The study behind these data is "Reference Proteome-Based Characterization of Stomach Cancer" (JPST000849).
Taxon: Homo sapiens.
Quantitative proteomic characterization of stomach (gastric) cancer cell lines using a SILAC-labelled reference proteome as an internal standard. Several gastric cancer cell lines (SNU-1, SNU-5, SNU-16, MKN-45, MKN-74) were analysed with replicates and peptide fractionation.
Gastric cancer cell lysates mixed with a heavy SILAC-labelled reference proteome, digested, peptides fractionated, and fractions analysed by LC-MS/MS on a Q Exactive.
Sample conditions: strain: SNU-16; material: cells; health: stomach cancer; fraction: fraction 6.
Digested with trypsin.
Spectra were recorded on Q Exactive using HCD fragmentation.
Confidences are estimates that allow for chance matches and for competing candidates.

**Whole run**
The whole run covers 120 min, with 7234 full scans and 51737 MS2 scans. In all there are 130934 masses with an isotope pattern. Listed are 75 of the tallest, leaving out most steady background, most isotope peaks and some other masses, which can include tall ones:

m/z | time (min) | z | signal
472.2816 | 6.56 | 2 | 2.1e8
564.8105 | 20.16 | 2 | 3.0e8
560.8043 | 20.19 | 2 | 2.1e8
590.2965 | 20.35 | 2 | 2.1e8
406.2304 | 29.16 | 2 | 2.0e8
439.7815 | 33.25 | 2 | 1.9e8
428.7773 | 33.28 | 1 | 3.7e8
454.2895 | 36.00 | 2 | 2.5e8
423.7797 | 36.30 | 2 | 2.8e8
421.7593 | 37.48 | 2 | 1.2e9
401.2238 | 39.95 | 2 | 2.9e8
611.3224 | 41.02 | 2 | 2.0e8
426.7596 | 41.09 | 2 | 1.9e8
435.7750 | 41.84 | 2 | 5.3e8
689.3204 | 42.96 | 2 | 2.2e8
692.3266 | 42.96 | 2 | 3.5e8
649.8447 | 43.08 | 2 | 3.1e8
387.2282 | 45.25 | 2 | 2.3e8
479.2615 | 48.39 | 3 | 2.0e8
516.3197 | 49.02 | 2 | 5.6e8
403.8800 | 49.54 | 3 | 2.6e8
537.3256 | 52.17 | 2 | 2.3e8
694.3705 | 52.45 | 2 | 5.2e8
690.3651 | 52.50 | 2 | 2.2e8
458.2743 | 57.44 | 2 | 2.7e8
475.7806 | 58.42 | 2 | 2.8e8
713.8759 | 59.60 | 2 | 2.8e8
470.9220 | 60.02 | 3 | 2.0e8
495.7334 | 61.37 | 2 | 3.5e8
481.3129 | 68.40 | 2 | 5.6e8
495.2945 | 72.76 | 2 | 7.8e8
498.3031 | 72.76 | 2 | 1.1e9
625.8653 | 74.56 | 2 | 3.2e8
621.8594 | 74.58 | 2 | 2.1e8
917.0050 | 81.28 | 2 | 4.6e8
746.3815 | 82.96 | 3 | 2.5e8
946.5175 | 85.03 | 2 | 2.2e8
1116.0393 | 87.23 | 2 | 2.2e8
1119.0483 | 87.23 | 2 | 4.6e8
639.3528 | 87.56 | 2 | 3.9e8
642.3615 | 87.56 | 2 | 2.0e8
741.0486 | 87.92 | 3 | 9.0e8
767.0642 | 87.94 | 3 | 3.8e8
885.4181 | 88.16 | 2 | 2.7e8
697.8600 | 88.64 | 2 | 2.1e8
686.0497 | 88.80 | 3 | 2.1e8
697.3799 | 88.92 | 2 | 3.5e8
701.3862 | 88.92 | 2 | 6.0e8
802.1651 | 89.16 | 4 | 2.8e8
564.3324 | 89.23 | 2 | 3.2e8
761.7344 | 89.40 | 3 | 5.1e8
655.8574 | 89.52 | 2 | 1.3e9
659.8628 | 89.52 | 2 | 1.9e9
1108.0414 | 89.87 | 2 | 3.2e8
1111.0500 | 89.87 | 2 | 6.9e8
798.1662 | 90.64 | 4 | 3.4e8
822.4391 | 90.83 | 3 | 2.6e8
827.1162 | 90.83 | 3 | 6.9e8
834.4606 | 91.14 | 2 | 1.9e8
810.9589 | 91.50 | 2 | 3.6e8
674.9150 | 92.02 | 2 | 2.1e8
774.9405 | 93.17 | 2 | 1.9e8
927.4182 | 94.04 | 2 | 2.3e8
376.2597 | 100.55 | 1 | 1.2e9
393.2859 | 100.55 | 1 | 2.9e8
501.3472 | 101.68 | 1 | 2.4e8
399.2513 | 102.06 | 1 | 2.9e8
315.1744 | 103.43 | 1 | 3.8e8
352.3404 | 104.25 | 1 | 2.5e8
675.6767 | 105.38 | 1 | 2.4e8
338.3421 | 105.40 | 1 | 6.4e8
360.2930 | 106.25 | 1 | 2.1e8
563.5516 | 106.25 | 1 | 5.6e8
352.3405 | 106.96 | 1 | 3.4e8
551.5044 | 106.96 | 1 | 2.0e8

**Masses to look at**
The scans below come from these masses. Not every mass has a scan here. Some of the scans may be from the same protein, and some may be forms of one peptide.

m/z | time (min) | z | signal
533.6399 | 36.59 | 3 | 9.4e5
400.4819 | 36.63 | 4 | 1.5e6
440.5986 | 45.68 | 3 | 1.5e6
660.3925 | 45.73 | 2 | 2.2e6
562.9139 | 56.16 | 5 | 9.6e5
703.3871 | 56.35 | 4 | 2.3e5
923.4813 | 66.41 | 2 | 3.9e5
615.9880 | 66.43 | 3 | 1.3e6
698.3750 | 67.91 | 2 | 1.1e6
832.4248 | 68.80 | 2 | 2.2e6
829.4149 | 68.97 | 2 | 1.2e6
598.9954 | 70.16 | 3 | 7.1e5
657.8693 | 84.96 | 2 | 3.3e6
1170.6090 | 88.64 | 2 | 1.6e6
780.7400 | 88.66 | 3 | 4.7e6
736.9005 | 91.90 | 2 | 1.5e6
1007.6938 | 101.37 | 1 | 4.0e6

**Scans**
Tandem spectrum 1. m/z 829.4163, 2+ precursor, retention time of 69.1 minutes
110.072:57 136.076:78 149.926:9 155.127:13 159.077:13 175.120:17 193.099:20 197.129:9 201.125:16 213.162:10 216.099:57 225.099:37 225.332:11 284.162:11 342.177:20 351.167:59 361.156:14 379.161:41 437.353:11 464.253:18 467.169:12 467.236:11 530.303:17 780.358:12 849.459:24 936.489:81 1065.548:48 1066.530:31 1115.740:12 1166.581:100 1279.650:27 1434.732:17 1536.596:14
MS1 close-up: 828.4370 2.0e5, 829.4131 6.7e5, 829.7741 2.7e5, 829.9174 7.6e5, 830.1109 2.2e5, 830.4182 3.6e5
Leading candidate: TGGYLTESGYVNLQR
Estimated confidence: confident
Could also be: nothing close
Peaks accounted for: 175.120 y1 | 530.303 y4 | 849.459 y7 | 936.489 y8 | 1065.548 y9 | 1166.581 y10 | 1279.650 y11 | 159.077 b2 | 216.099 b3 | 379.161 b4 | 361.156 b4-H2O | 351.167 a4 | 136.076 Imm-Y

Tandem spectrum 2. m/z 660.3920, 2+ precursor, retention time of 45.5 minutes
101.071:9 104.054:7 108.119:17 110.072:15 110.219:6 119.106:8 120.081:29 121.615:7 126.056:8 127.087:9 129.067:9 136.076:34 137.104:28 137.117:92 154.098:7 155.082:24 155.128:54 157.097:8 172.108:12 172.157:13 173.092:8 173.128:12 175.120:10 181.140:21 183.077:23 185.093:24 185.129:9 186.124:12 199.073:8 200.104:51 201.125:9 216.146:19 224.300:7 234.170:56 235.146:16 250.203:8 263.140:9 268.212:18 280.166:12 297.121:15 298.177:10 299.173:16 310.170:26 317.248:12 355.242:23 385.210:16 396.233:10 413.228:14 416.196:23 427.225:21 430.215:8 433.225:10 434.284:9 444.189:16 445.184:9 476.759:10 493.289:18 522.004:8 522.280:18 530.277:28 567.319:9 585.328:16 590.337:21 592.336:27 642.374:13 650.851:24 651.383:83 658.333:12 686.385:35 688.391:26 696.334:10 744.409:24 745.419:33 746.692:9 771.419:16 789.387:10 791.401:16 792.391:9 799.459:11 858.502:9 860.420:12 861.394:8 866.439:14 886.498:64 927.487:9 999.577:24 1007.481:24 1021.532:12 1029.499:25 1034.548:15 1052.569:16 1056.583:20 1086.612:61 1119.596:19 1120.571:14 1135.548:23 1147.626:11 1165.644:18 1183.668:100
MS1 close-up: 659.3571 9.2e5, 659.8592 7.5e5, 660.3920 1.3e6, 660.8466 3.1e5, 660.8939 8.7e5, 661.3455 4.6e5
Leading candidate: K[Label:13C(6)15N(2)]PSISITTESLK[Label:13C(6)15N(2)]
Estimated confidence: confident
Could also be: nothing close
Peaks accounted for: 155.128 y1 | 268.212 y2 | 355.242 y3 | 585.328 y5 | 686.385 y6 | 799.459 y7 | 886.498 y8 | 999.577 y9 | 1086.612 y10 | 1183.668 y11 | 592.336 y11²⁺ | 234.170 b2 | 434.284 b4 | 1052.569 b10 | 1165.644 b11 | 137.117 y1-H2O | 567.319 y5-H2O | 1034.548 b10-H2O | 1147.626 b11-H2O | 651.383 precursor-H2O²⁺ | 280.166 internal PSI-H2O | 298.177 internal PSI | 385.210 internal PSIS

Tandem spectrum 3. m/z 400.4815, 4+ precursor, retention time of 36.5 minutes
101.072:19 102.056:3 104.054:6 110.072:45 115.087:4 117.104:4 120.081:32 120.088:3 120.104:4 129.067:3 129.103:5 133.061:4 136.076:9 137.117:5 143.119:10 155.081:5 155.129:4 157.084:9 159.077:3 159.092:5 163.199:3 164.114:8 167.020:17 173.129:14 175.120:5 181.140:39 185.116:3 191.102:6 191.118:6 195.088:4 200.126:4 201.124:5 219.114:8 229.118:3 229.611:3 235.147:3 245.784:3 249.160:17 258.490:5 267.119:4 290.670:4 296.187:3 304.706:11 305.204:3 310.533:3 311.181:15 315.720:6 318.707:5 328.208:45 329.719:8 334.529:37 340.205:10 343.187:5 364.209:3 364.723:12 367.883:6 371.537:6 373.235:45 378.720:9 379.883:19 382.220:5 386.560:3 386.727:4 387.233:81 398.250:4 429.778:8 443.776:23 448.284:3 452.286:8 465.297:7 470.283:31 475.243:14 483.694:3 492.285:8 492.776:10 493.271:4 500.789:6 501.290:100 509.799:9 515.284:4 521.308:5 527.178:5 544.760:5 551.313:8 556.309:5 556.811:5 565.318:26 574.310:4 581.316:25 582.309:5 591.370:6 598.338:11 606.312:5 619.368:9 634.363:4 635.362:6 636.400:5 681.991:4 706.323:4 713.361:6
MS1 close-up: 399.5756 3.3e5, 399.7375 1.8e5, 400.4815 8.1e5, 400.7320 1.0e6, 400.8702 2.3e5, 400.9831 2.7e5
Leading candidate: DR[Label:13C(6)]R[Label:13C(6)]PVHLDQAAFR[Label:13C(6)]
Estimated confidence: confident
Could also be: nothing close
Peaks accounted for: 181.140 y1 | 328.208 y2 | 200.126 y3²⁺ | 470.283 y4 | 598.338 y5 | 713.361 y6 | 636.400 b5 | 318.707 b5²⁺ | 387.233 b6²⁺ | 258.490 b6³⁺ | 443.776 b7²⁺ | 296.187 b7³⁺ | 501.290 b8²⁺ | 334.529 b8³⁺ | 565.318 b9²⁺ | 164.114 y1-NH3 | 311.181 y2-NH3 | 382.220 y3-NH3 | 581.316 y5-NH3 | 619.368 b5-NH3 | 378.720 b6-NH3²⁺ | 492.285 b8-H2O²⁺ | 492.776 b8-NH3²⁺ | 556.309 b9-H2O²⁺ | 556.811 b9-NH3²⁺ | 191.118 internal AF-CO | 201.124 internal LD-CO | 219.114 internal AF | 229.118 internal LD | 101.072 Imm-Q | 110.072 Imm-H | 120.081 Imm-F

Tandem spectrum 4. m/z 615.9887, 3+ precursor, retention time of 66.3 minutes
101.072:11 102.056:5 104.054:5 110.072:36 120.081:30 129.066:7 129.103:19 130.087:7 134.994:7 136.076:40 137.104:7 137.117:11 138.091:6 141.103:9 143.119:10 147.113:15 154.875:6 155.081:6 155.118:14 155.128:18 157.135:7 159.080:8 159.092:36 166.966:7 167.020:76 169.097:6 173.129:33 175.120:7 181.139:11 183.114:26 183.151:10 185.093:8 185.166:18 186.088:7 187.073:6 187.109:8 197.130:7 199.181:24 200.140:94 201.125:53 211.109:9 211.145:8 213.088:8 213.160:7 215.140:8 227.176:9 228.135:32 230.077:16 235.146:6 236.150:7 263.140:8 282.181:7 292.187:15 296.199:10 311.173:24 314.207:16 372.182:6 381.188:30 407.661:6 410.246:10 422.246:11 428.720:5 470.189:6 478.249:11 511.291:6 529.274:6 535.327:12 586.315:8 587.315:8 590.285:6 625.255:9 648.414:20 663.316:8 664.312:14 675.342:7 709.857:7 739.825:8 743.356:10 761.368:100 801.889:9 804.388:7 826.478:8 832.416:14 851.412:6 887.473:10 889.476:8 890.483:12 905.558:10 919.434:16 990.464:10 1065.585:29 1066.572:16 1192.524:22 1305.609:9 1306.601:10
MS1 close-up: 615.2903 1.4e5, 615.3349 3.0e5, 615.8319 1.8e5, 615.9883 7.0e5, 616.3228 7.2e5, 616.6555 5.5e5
Leading candidate: NLTVILSDASAPGEGEHK[Label:13C(6)15N(2)]
Estimated confidence: confident
Could also be: nothing close
Peaks accounted for: 155.128 y1 | 292.187 y2 | 478.249 y4 | 664.312 y6 | 761.368 y7 | 381.188 y7²⁺ | 832.416 y8 | 919.434 y9 | 990.464 y10 | 1192.524 y12 | 1305.609 y13 | 709.857 y14²⁺ | 228.135 b2 | 137.117 y1-H2O | 743.356 y7-H2O | 372.182 y7-H2O²⁺ | 211.109 b2-NH3 | 311.173 b3-H2O | 410.246 b4-H2O | 200.140 a2 | 296.199 internal LTV-H2O | 314.207 internal LTV | 470.189 internal PGEGE | 102.056 Imm-E | 110.072 Imm-H

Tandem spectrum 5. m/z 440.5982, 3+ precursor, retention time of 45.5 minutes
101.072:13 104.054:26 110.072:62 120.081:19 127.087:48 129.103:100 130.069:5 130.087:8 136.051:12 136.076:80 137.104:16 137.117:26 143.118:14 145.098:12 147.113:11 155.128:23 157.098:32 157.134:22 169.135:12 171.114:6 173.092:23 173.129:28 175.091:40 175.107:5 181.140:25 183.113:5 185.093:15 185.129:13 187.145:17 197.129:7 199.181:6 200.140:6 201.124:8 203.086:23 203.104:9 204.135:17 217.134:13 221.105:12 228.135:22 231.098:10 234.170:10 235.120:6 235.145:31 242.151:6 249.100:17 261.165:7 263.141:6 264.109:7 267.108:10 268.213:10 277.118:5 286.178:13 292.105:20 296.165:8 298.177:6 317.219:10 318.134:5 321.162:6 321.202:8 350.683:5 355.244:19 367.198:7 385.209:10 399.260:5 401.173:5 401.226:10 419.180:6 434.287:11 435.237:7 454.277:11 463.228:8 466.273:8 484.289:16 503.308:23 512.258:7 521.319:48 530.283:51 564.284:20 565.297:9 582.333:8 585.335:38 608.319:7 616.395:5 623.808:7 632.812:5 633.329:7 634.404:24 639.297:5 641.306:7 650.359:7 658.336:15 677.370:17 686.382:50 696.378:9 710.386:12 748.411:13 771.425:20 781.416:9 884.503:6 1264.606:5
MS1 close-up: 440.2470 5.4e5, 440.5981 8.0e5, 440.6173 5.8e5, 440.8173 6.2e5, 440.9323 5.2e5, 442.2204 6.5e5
Same neutral mass as scan 2, in a different charge state and at about the same time. The peaks in common include scan 2's b2, b4, y1, y2, y3, y5 and y6.
Leading candidate: K[Label:13C(6)15N(2)]PSISITTESLK[Label:13C(6)15N(2)]
Estimated confidence: confident
Could also be: nothing close
Peaks accounted for: 155.128 y1 | 268.213 y2 | 355.244 y3 | 484.289 y4 | 585.335 y5 | 686.382 y6 | 234.170 b2 | 321.202 b3 | 434.287 b4 | 521.319 b5 | 261.165 b5²⁺ | 634.404 b6 | 137.117 y1-H2O | 466.273 y4-H2O | 435.237 y8-NH3²⁺ | 503.308 b5-H2O | 616.395 b6-H2O

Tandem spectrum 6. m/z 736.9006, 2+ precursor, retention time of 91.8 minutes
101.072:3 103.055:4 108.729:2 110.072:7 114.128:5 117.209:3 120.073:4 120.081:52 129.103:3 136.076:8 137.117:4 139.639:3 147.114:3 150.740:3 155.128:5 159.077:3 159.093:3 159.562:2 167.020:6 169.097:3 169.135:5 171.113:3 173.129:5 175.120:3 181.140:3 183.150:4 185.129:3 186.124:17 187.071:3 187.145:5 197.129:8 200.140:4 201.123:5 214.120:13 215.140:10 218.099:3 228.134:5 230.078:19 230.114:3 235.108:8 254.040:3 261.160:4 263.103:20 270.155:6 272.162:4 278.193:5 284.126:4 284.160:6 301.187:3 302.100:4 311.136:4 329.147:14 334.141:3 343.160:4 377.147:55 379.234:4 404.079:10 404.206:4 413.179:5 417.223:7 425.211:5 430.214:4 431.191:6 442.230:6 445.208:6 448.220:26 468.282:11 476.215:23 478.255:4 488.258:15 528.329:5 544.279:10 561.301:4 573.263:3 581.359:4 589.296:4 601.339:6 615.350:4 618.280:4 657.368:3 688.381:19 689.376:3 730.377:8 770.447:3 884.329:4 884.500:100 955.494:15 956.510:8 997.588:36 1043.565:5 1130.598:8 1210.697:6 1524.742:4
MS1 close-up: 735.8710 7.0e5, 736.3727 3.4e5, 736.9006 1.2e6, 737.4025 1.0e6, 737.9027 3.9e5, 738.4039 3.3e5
Leading candidate: FDNVLPVSLAFDK[Label:13C(6)15N(2)]
Estimated confidence: confident
Could also be: nothing close
Peaks accounted for: 155.128 y1 | 270.155 y2 | 417.223 y3 | 488.258 y4 | 601.339 y5 | 688.381 y6 | 884.500 y8 | 997.588 y9 | 1210.697 y11 | 263.103 b2 | 377.147 b3 | 476.215 b4 | 589.296 b5 | 137.117 y1-H2O | 235.108 a2 | 448.220 a4 | 561.301 a5 | 169.135 internal PV-CO | 173.129 internal SL-CO | 185.129 internal LA | 186.124 internal NV-CO | 197.129 internal PV | 201.123 internal SL | 214.120 internal NV | 230.078 internal DN | 272.162 internal SLA | 284.160 internal PVS | 329.147 internal DNV | 334.141 internal AFD | 442.230 internal DNVL | 468.282 internal PVSLA | 615.350 internal PVSLAF | 120.081 Imm-F

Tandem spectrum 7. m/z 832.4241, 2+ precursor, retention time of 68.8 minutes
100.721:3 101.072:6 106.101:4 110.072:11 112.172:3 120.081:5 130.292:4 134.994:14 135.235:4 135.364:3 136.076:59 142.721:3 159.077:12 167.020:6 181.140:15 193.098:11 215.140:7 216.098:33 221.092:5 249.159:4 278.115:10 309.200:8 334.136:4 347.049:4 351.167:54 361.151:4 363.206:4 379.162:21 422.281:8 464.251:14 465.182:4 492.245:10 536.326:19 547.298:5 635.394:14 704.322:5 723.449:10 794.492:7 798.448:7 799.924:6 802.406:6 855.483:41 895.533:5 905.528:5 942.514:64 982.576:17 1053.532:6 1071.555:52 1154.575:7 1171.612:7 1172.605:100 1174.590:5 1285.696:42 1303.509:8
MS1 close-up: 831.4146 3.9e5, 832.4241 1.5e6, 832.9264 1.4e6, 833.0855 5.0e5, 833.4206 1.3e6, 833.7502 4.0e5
Relative to scan 1, this peptide measures about 6.02 Da heavier. Recurring here: scan 1's b2, b3 and b4. Shifted by that mass: scan 1's y1 to 181.140, y4 to 536.326, y7 to 855.483, y8 to 942.514, y9 to 1071.555.
Leading candidate: TGGYLTESGYVNLQR[Label:13C(6)]
Estimated confidence: confident
Could also be: nothing close
Peaks accounted for: 181.140 y1 | 309.200 y2 | 422.281 y3 | 536.326 y4 | 635.394 y5 | 855.483 y7 | 942.514 y8 | 1071.555 y9 | 1172.605 y10 | 1285.696 y11 | 159.077 b2 | 216.098 b3 | 379.162 b4 | 492.245 b5 | 361.151 b4-H2O | 704.322 b7-H2O | 351.167 a4 | 464.251 a5 | 193.098 internal GY-CO | 215.140 internal LT | 221.092 internal GY | 278.115 internal GGY | 101.072 Imm-Q | 136.076 Imm-Y

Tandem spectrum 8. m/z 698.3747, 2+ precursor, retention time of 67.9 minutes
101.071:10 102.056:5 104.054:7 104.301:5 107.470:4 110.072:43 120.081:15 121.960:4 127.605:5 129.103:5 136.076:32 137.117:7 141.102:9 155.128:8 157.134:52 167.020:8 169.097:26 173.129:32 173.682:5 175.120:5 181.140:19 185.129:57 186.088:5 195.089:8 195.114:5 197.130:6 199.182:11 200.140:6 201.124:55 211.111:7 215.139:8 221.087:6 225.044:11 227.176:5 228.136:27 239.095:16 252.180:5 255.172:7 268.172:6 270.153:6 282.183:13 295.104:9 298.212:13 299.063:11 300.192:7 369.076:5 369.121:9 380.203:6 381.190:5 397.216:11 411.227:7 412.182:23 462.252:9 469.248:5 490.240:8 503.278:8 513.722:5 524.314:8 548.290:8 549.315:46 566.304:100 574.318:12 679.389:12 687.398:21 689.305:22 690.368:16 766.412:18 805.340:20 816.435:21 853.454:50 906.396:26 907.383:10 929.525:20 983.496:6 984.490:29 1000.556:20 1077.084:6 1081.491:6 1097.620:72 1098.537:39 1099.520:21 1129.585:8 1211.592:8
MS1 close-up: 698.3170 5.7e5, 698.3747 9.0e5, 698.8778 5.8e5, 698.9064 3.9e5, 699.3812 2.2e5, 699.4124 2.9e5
Leading candidate: ALINMSSLPAQDK[Label:13C(6)15N(2)]
Estimated confidence: confident
Could also be: nothing close
Peaks accounted for: 155.128 y1 | 270.153 y2 | 469.248 y4 | 566.304 y5 | 679.389 y6 | 766.412 y7 | 853.454 y8 | 984.490 y9 | 1098.537 y10 | 185.129 b2 | 298.212 b3 | 137.117 y1-H2O | 380.203 y3-H2O | 381.190 y3-NH3 | 548.290 y5-H2O | 157.134 a2 | 282.183 internal LPA | 412.182 internal PAQD | 101.071 Imm-Q | 104.054 Imm-M

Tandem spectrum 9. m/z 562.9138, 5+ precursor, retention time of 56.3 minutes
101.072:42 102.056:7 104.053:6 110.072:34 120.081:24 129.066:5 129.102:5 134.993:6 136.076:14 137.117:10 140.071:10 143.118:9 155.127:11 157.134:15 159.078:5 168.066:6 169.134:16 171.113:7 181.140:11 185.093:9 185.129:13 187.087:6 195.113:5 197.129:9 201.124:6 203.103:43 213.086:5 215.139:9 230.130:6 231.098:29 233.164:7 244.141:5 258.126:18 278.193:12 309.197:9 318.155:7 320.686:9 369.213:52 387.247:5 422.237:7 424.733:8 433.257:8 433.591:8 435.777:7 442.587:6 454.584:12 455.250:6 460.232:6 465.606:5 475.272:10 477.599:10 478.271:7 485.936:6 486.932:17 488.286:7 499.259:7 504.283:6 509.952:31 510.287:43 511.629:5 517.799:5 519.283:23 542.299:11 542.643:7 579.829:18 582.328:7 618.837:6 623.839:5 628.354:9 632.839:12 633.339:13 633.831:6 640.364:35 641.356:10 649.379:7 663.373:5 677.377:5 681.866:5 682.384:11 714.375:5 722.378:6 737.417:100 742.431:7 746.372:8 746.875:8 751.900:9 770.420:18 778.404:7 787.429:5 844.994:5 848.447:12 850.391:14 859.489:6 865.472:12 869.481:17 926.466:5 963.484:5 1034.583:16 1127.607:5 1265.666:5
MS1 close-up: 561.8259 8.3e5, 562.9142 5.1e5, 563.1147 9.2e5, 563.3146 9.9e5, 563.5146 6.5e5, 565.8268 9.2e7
Leading candidate: TEEQGIPR[Label:13C(6)]PLHPPPPPPVQPPQHPR[Label:13C(6)]
Estimated confidence: confident
Could also be: nothing close
Peaks accounted for: 181.140 y1 | 278.193 y2 | 640.364 y5 | 320.686 y5²⁺ | 737.417 y6 | 369.213 y6²⁺ | 865.472 y7 | 579.829 y10²⁺ | 628.354 y11²⁺ | 231.098 b2 | 632.839 b11²⁺ | 454.584 b12³⁺ | 486.932 b13³⁺ | 519.283 b14³⁺ | 848.447 y7-NH3 | 424.733 y7-NH3²⁺ | 213.086 b2-H2O | 499.259 b9-NH3²⁺ | 623.839 b11-H2O²⁺ | 203.103 a2 | 460.232 internal PPQH | 488.286 internal PPPPV | 101.072 Imm-Q | 102.056 Imm-E | 110.072 Imm-H | 633.339 b11²⁺+i

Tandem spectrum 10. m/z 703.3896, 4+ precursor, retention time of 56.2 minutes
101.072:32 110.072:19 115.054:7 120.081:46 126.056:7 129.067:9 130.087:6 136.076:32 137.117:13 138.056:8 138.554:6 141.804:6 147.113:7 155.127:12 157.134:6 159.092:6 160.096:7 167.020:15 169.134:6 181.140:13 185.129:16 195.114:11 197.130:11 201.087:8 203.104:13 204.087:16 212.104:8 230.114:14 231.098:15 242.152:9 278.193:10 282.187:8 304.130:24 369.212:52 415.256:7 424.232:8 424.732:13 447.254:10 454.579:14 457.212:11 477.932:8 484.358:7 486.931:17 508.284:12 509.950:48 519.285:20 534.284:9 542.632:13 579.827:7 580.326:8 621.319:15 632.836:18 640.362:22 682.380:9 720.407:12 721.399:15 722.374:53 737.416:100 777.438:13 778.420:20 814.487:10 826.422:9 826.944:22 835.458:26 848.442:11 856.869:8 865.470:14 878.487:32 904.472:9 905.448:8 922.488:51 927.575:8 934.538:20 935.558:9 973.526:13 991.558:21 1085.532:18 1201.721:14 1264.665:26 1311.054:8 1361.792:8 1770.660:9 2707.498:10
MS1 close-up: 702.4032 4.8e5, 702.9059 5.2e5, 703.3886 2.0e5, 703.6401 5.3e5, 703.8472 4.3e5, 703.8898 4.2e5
Same neutral mass as scan 9, in a different charge state and at about the same time. The peaks in common include that scan's b14³⁺, y1, y2, y5, y6, y6²⁺, y7 and y10²⁺.
Leading candidate: TEEQGIPR[Label:13C(6)]PLHPPPPPPVQPPQHPR[Label:13C(6)]
Estimated confidence: confident
Could also be: nothing close
Peaks accounted for: 181.140 y1 | 278.193 y2 | 415.256 y3 | 640.362 y5 | 737.416 y6 | 369.212 y6²⁺ | 865.470 y7 | 579.827 y10²⁺ | 231.098 b2 | 1264.665 b11 | 632.836 b11²⁺ | 454.579 b12³⁺ | 486.931 b13³⁺ | 778.420 b14²⁺ | 519.285 b14³⁺ | 826.944 b15²⁺ | 973.526 b18²⁺ | 848.442 y7-NH3 | 424.732 y7-NH3²⁺ | 203.104 a2 | 101.072 Imm-Q | 110.072 Imm-H | 580.326 y10²⁺+i

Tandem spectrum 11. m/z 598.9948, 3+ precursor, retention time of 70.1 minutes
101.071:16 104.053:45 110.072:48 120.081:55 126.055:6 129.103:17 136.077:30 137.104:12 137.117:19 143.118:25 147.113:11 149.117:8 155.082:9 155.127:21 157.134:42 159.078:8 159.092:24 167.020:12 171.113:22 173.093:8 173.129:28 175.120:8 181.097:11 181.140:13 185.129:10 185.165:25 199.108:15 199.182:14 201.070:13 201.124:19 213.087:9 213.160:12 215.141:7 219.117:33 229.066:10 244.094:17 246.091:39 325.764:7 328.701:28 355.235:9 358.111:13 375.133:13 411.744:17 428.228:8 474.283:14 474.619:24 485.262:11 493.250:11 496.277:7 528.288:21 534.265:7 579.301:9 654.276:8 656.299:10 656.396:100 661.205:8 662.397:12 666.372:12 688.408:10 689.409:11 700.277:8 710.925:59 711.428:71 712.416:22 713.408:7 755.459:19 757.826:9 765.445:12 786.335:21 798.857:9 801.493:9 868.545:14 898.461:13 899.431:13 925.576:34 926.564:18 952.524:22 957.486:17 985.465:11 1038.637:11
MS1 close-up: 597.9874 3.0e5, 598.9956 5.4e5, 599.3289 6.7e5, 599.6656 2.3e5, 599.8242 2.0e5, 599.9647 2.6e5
Leading candidate: MNEPPTSLGLVPHQIR[Label:13C(6)]
Estimated confidence: confident
Could also be: nothing close
Peaks accounted for: 181.140 y1 | 656.396 y5 | 328.701 y5²⁺ | 755.459 y6 | 868.545 y7 | 925.576 y8 | 662.397 y12²⁺ | 710.925 y13²⁺ | 474.283 y13³⁺ | 246.091 b2 | 375.133 b3 | 229.066 b2-NH3 | 358.111 b3-NH3 | 496.277 internal PPTSL | 101.071 Imm-Q | 104.053 Imm-M | 110.072 Imm-H | 474.619 y13³⁺+i | 711.428 y13²⁺+i

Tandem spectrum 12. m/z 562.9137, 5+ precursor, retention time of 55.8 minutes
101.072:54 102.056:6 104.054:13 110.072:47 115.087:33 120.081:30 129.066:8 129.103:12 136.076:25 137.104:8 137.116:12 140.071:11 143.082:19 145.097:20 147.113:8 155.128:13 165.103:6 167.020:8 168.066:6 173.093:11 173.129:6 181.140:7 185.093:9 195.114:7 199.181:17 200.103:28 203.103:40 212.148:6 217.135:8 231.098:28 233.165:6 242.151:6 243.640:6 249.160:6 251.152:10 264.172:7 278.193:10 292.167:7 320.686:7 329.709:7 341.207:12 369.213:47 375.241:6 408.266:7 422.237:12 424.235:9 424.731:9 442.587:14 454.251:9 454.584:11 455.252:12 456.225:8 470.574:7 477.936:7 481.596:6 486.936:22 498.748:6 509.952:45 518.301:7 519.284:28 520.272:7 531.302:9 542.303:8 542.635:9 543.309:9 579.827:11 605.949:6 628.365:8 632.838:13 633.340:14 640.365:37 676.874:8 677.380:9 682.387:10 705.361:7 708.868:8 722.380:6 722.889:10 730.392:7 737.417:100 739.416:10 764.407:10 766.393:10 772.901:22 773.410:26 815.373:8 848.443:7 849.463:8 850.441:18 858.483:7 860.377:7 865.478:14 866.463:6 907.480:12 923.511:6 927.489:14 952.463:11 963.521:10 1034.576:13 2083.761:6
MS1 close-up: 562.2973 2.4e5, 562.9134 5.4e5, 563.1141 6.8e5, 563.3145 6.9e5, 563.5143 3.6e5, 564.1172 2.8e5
Same precursor as scan 9. Recurring here: that scan's y2, y5, y5²⁺, y6, y6²⁺, y7, y10²⁺ and y11²⁺.
Leading candidate: TEEQGIPR[Label:13C(6)]PLHPPPPPPVQPPQHPR[Label:13C(6)]
Estimated confidence: confident
Could also be: nothing close
Peaks accounted for: 181.140 y1 | 278.193 y2 | 543.309 y4 | 640.365 y5 | 320.686 y5²⁺ | 737.417 y6 | 369.213 y6²⁺ | 865.478 y7 | 531.302 y9²⁺ | 579.827 y10²⁺ | 628.365 y11²⁺ | 676.874 y12²⁺ | 231.098 b2 | 632.838 b11²⁺ | 422.237 b11³⁺ | 454.584 b12³⁺ | 486.936 b13³⁺ | 519.284 b14³⁺ | 848.443 y7-NH3 | 424.731 y7-NH3²⁺ | 866.463 b16-H2O²⁺ | 203.103 a2 | 292.167 internal PPP | 101.072 Imm-Q | 102.056 Imm-E | 110.072 Imm-H | 633.340 b11²⁺+i | 677.380 y12²⁺+i

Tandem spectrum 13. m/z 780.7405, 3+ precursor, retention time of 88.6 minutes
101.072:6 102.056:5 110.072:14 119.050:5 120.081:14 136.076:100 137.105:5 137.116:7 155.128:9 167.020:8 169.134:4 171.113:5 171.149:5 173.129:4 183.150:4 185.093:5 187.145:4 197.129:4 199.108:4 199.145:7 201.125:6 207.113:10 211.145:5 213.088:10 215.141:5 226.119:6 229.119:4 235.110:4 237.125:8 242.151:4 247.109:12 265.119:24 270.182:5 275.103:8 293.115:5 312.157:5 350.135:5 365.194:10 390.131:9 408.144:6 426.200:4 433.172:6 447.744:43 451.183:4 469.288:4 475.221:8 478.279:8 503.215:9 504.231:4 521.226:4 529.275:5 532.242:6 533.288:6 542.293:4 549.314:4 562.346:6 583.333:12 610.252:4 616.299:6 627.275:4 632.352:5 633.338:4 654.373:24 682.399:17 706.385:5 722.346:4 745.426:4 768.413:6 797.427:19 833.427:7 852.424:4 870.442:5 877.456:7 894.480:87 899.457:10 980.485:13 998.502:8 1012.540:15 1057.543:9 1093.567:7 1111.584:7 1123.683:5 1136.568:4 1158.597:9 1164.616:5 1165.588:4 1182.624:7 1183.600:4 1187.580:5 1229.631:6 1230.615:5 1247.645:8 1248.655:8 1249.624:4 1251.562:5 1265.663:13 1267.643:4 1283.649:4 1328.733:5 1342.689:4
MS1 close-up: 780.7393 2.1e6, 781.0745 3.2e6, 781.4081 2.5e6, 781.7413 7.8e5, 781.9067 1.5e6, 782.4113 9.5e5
Leading candidate: EYDLIVHQLATYPDVNNSIK[Label:13C(6)15N(2)]
Estimated confidence: confident
Could also be: nothing close
Peaks accounted for: 155.128 y1 | 469.288 y4 | 583.333 y5 | 682.399 y6 | 797.427 y7 | 894.480 y8 | 447.744 y8²⁺ | 1057.543 y9 | 529.275 y9²⁺ | 1158.597 y10 | 1229.631 y11 | 293.115 b2 | 408.144 b3 | 521.226 b4 | 870.442 b7 | 998.502 b8 | 1111.584 b9 | 1182.624 b10 | 137.116 y1-H2O | 877.456 y8-NH3 | 275.103 b2-H2O | 390.131 b3-H2O | 503.215 b4-H2O | 616.299 b5-H2O | 852.424 b7-H2O | 980.485 b8-H2O | 1093.567 b9-H2O | 1164.616 b10-H2O | 1165.588 b10-NH3 | 1265.663 b11-H2O | 633.338 b11-H2O²⁺ | 102.056 a1 | 265.119 a2 | 173.129 internal SI-CO | 185.093 internal PD-CO | 201.125 internal SI | 213.088 internal PD | 229.119 internal DL | 242.151 internal QL | 312.157 internal PDV | 365.194 internal VHQ | 426.200 internal PDVN | 475.221 internal YPDV | 478.279 internal IVHQ | 627.275 internal PDVNNS | 101.072 Imm-Q | 110.072 Imm-H | 136.076 Imm-Y

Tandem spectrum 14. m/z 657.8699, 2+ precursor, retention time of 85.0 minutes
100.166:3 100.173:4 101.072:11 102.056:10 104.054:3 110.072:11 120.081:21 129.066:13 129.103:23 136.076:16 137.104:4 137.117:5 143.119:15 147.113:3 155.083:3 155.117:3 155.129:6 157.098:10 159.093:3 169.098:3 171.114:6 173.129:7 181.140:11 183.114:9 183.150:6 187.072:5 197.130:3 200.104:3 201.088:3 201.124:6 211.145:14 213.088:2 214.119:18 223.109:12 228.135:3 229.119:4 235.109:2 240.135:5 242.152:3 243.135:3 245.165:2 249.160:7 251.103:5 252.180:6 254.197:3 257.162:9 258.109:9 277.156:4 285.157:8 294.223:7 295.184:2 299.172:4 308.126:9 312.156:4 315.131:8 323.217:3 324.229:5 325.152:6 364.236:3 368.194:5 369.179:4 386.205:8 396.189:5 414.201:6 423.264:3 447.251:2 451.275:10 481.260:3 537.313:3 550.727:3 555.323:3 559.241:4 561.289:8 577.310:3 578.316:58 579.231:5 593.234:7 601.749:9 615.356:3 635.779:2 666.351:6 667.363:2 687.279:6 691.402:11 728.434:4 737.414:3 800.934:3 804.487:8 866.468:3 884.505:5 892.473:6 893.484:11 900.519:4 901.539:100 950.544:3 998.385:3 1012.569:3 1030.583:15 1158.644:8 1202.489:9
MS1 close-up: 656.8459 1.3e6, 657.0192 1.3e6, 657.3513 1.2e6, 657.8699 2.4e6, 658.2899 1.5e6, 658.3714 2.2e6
Leading candidate: GVGAEPLLPWNR[Label:13C(6)]
Estimated confidence: confident
Could also be: nothing close
Peaks accounted for: 181.140 y1 | 295.184 y2 | 481.260 y3 | 578.316 y4 | 691.402 y5 | 804.487 y6 | 901.539 y7 | 451.275 y7²⁺ | 1030.583 y8 | 1158.644 y10 | 157.098 b2 | 214.119 b3 | 285.157 b4 | 414.201 b5 | 561.289 y4-NH3 | 884.505 y7-NH3 | 1012.569 y8-H2O | 396.189 b5-H2O | 129.103 a2 | 257.162 a4 | 386.205 a5 | 101.072 internal GA-CO | 129.066 internal GA | 183.150 internal PL-CO | 201.088 internal AE | 211.145 internal PL | 228.135 internal VGA | 258.109 internal GAE | 324.229 internal PLL | 102.056 Imm-E | 159.093 Imm-W

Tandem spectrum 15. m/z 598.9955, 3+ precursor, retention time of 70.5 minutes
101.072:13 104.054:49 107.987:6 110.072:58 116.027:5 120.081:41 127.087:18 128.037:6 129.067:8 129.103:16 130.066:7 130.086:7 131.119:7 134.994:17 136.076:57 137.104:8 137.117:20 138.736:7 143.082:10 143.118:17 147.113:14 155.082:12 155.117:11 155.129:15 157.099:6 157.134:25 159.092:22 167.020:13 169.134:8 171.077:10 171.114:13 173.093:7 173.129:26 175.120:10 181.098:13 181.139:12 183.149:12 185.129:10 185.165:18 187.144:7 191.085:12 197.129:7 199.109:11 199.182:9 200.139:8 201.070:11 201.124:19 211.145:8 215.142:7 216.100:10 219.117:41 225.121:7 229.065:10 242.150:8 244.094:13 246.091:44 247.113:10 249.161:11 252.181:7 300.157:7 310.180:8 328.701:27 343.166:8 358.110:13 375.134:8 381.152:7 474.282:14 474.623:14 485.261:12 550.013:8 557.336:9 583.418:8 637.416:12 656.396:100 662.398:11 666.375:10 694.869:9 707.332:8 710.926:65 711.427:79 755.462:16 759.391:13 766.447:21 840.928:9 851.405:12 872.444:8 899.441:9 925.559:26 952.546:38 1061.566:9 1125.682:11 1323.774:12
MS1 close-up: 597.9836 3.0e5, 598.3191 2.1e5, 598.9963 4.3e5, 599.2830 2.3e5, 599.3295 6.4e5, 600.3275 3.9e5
The same precursor as scan 11 and at about the same time. Recurring here: scan 11's y1, y5, y5²⁺, y6, y8, y12²⁺, y13²⁺ and y13³⁺.
Leading candidate: MNEPPTSLGLVPHQIR[Label:13C(6)]
Estimated confidence: confident
Could also be: nothing close
Peaks accounted for: 181.139 y1 | 656.396 y5 | 328.701 y5²⁺ | 755.462 y6 | 925.559 y8 | 1125.682 y10 | 1323.774 y12 | 662.398 y12²⁺ | 710.926 y13²⁺ | 474.282 y13³⁺ | 246.091 b2 | 375.134 b3 | 766.447 y14-H2O²⁺ | 229.065 b2-NH3 | 358.110 b3-NH3 | 101.072 Imm-Q | 104.054 Imm-M | 110.072 Imm-H | 711.427 y13²⁺+i

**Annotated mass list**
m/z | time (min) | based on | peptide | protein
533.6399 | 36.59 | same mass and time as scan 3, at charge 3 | DR[Label:13C(6)]R[Label:13C(6)]PVHLDQAAFR[Label:13C(6)] | XRN2
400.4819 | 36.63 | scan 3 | DR[Label:13C(6)]R[Label:13C(6)]PVHLDQAAFR[Label:13C(6)] | XRN2
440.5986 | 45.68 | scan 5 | K[Label:13C(6)15N(2)]PSISITTESLK[Label:13C(6)15N(2)] | ACIN1
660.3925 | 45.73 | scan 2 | K[Label:13C(6)15N(2)]PSISITTESLK[Label:13C(6)15N(2)] | ACIN1
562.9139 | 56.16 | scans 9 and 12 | TEEQGIPR[Label:13C(6)]PLHPPPPPPVQPPQHPR[Label:13C(6)] | ACIN1
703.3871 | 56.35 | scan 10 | TEEQGIPR[Label:13C(6)]PLHPPPPPPVQPPQHPR[Label:13C(6)] | ACIN1
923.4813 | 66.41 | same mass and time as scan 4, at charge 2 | NLTVILSDASAPGEGEHK[Label:13C(6)15N(2)] | XRN2
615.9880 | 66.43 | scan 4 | NLTVILSDASAPGEGEHK[Label:13C(6)15N(2)] | XRN2
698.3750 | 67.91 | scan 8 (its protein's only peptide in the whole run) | ALINMSSLPAQDK[Label:13C(6)15N(2)] | NCBP3 (rests on one peptide)
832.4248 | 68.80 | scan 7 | TGGYLTESGYVNLQR[Label:13C(6)] | XRN2
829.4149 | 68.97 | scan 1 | TGGYLTESGYVNLQR | XRN2
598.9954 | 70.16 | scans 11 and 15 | MNEPPTSLGLVPHQIR[Label:13C(6)] | ATG7
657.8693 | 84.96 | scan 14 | GVGAEPLLPWNR[Label:13C(6)] | XRN2
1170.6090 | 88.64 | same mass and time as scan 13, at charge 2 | EYDLIVHQLATYPDVNNSIK[Label:13C(6)15N(2)] | VPS26A
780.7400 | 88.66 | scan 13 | EYDLIVHQLATYPDVNNSIK[Label:13C(6)15N(2)] | VPS26A
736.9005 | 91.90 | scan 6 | FDNVLPVSLAFDK[Label:13C(6)15N(2)] | ATG7
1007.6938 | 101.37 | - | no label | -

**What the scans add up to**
- Scans 1, 3, 4, 7 and 14: 4 peptides of 5'-3' exoribonuclease 2 (XRN2, Q9H0D6). These scans cover residues 190-207, 374-388, 804-816 and 884-895 of its 950 residues.
- Scans 2, 5, 9, 10 and 12: 2 peptides of Apoptotic chromatin condensation inducer in the nucleus (ACIN1, Q9UKV3). These scans cover residues 861-872 and 1108-1132 of its 1341 residues.
- Scans 6, 11 and 15: 2 peptides of Ubiquitin-like modifier-activating enzyme ATG7 (ATG7, O95352). These scans cover residues 612-627 and 633-645 of its 703 residues.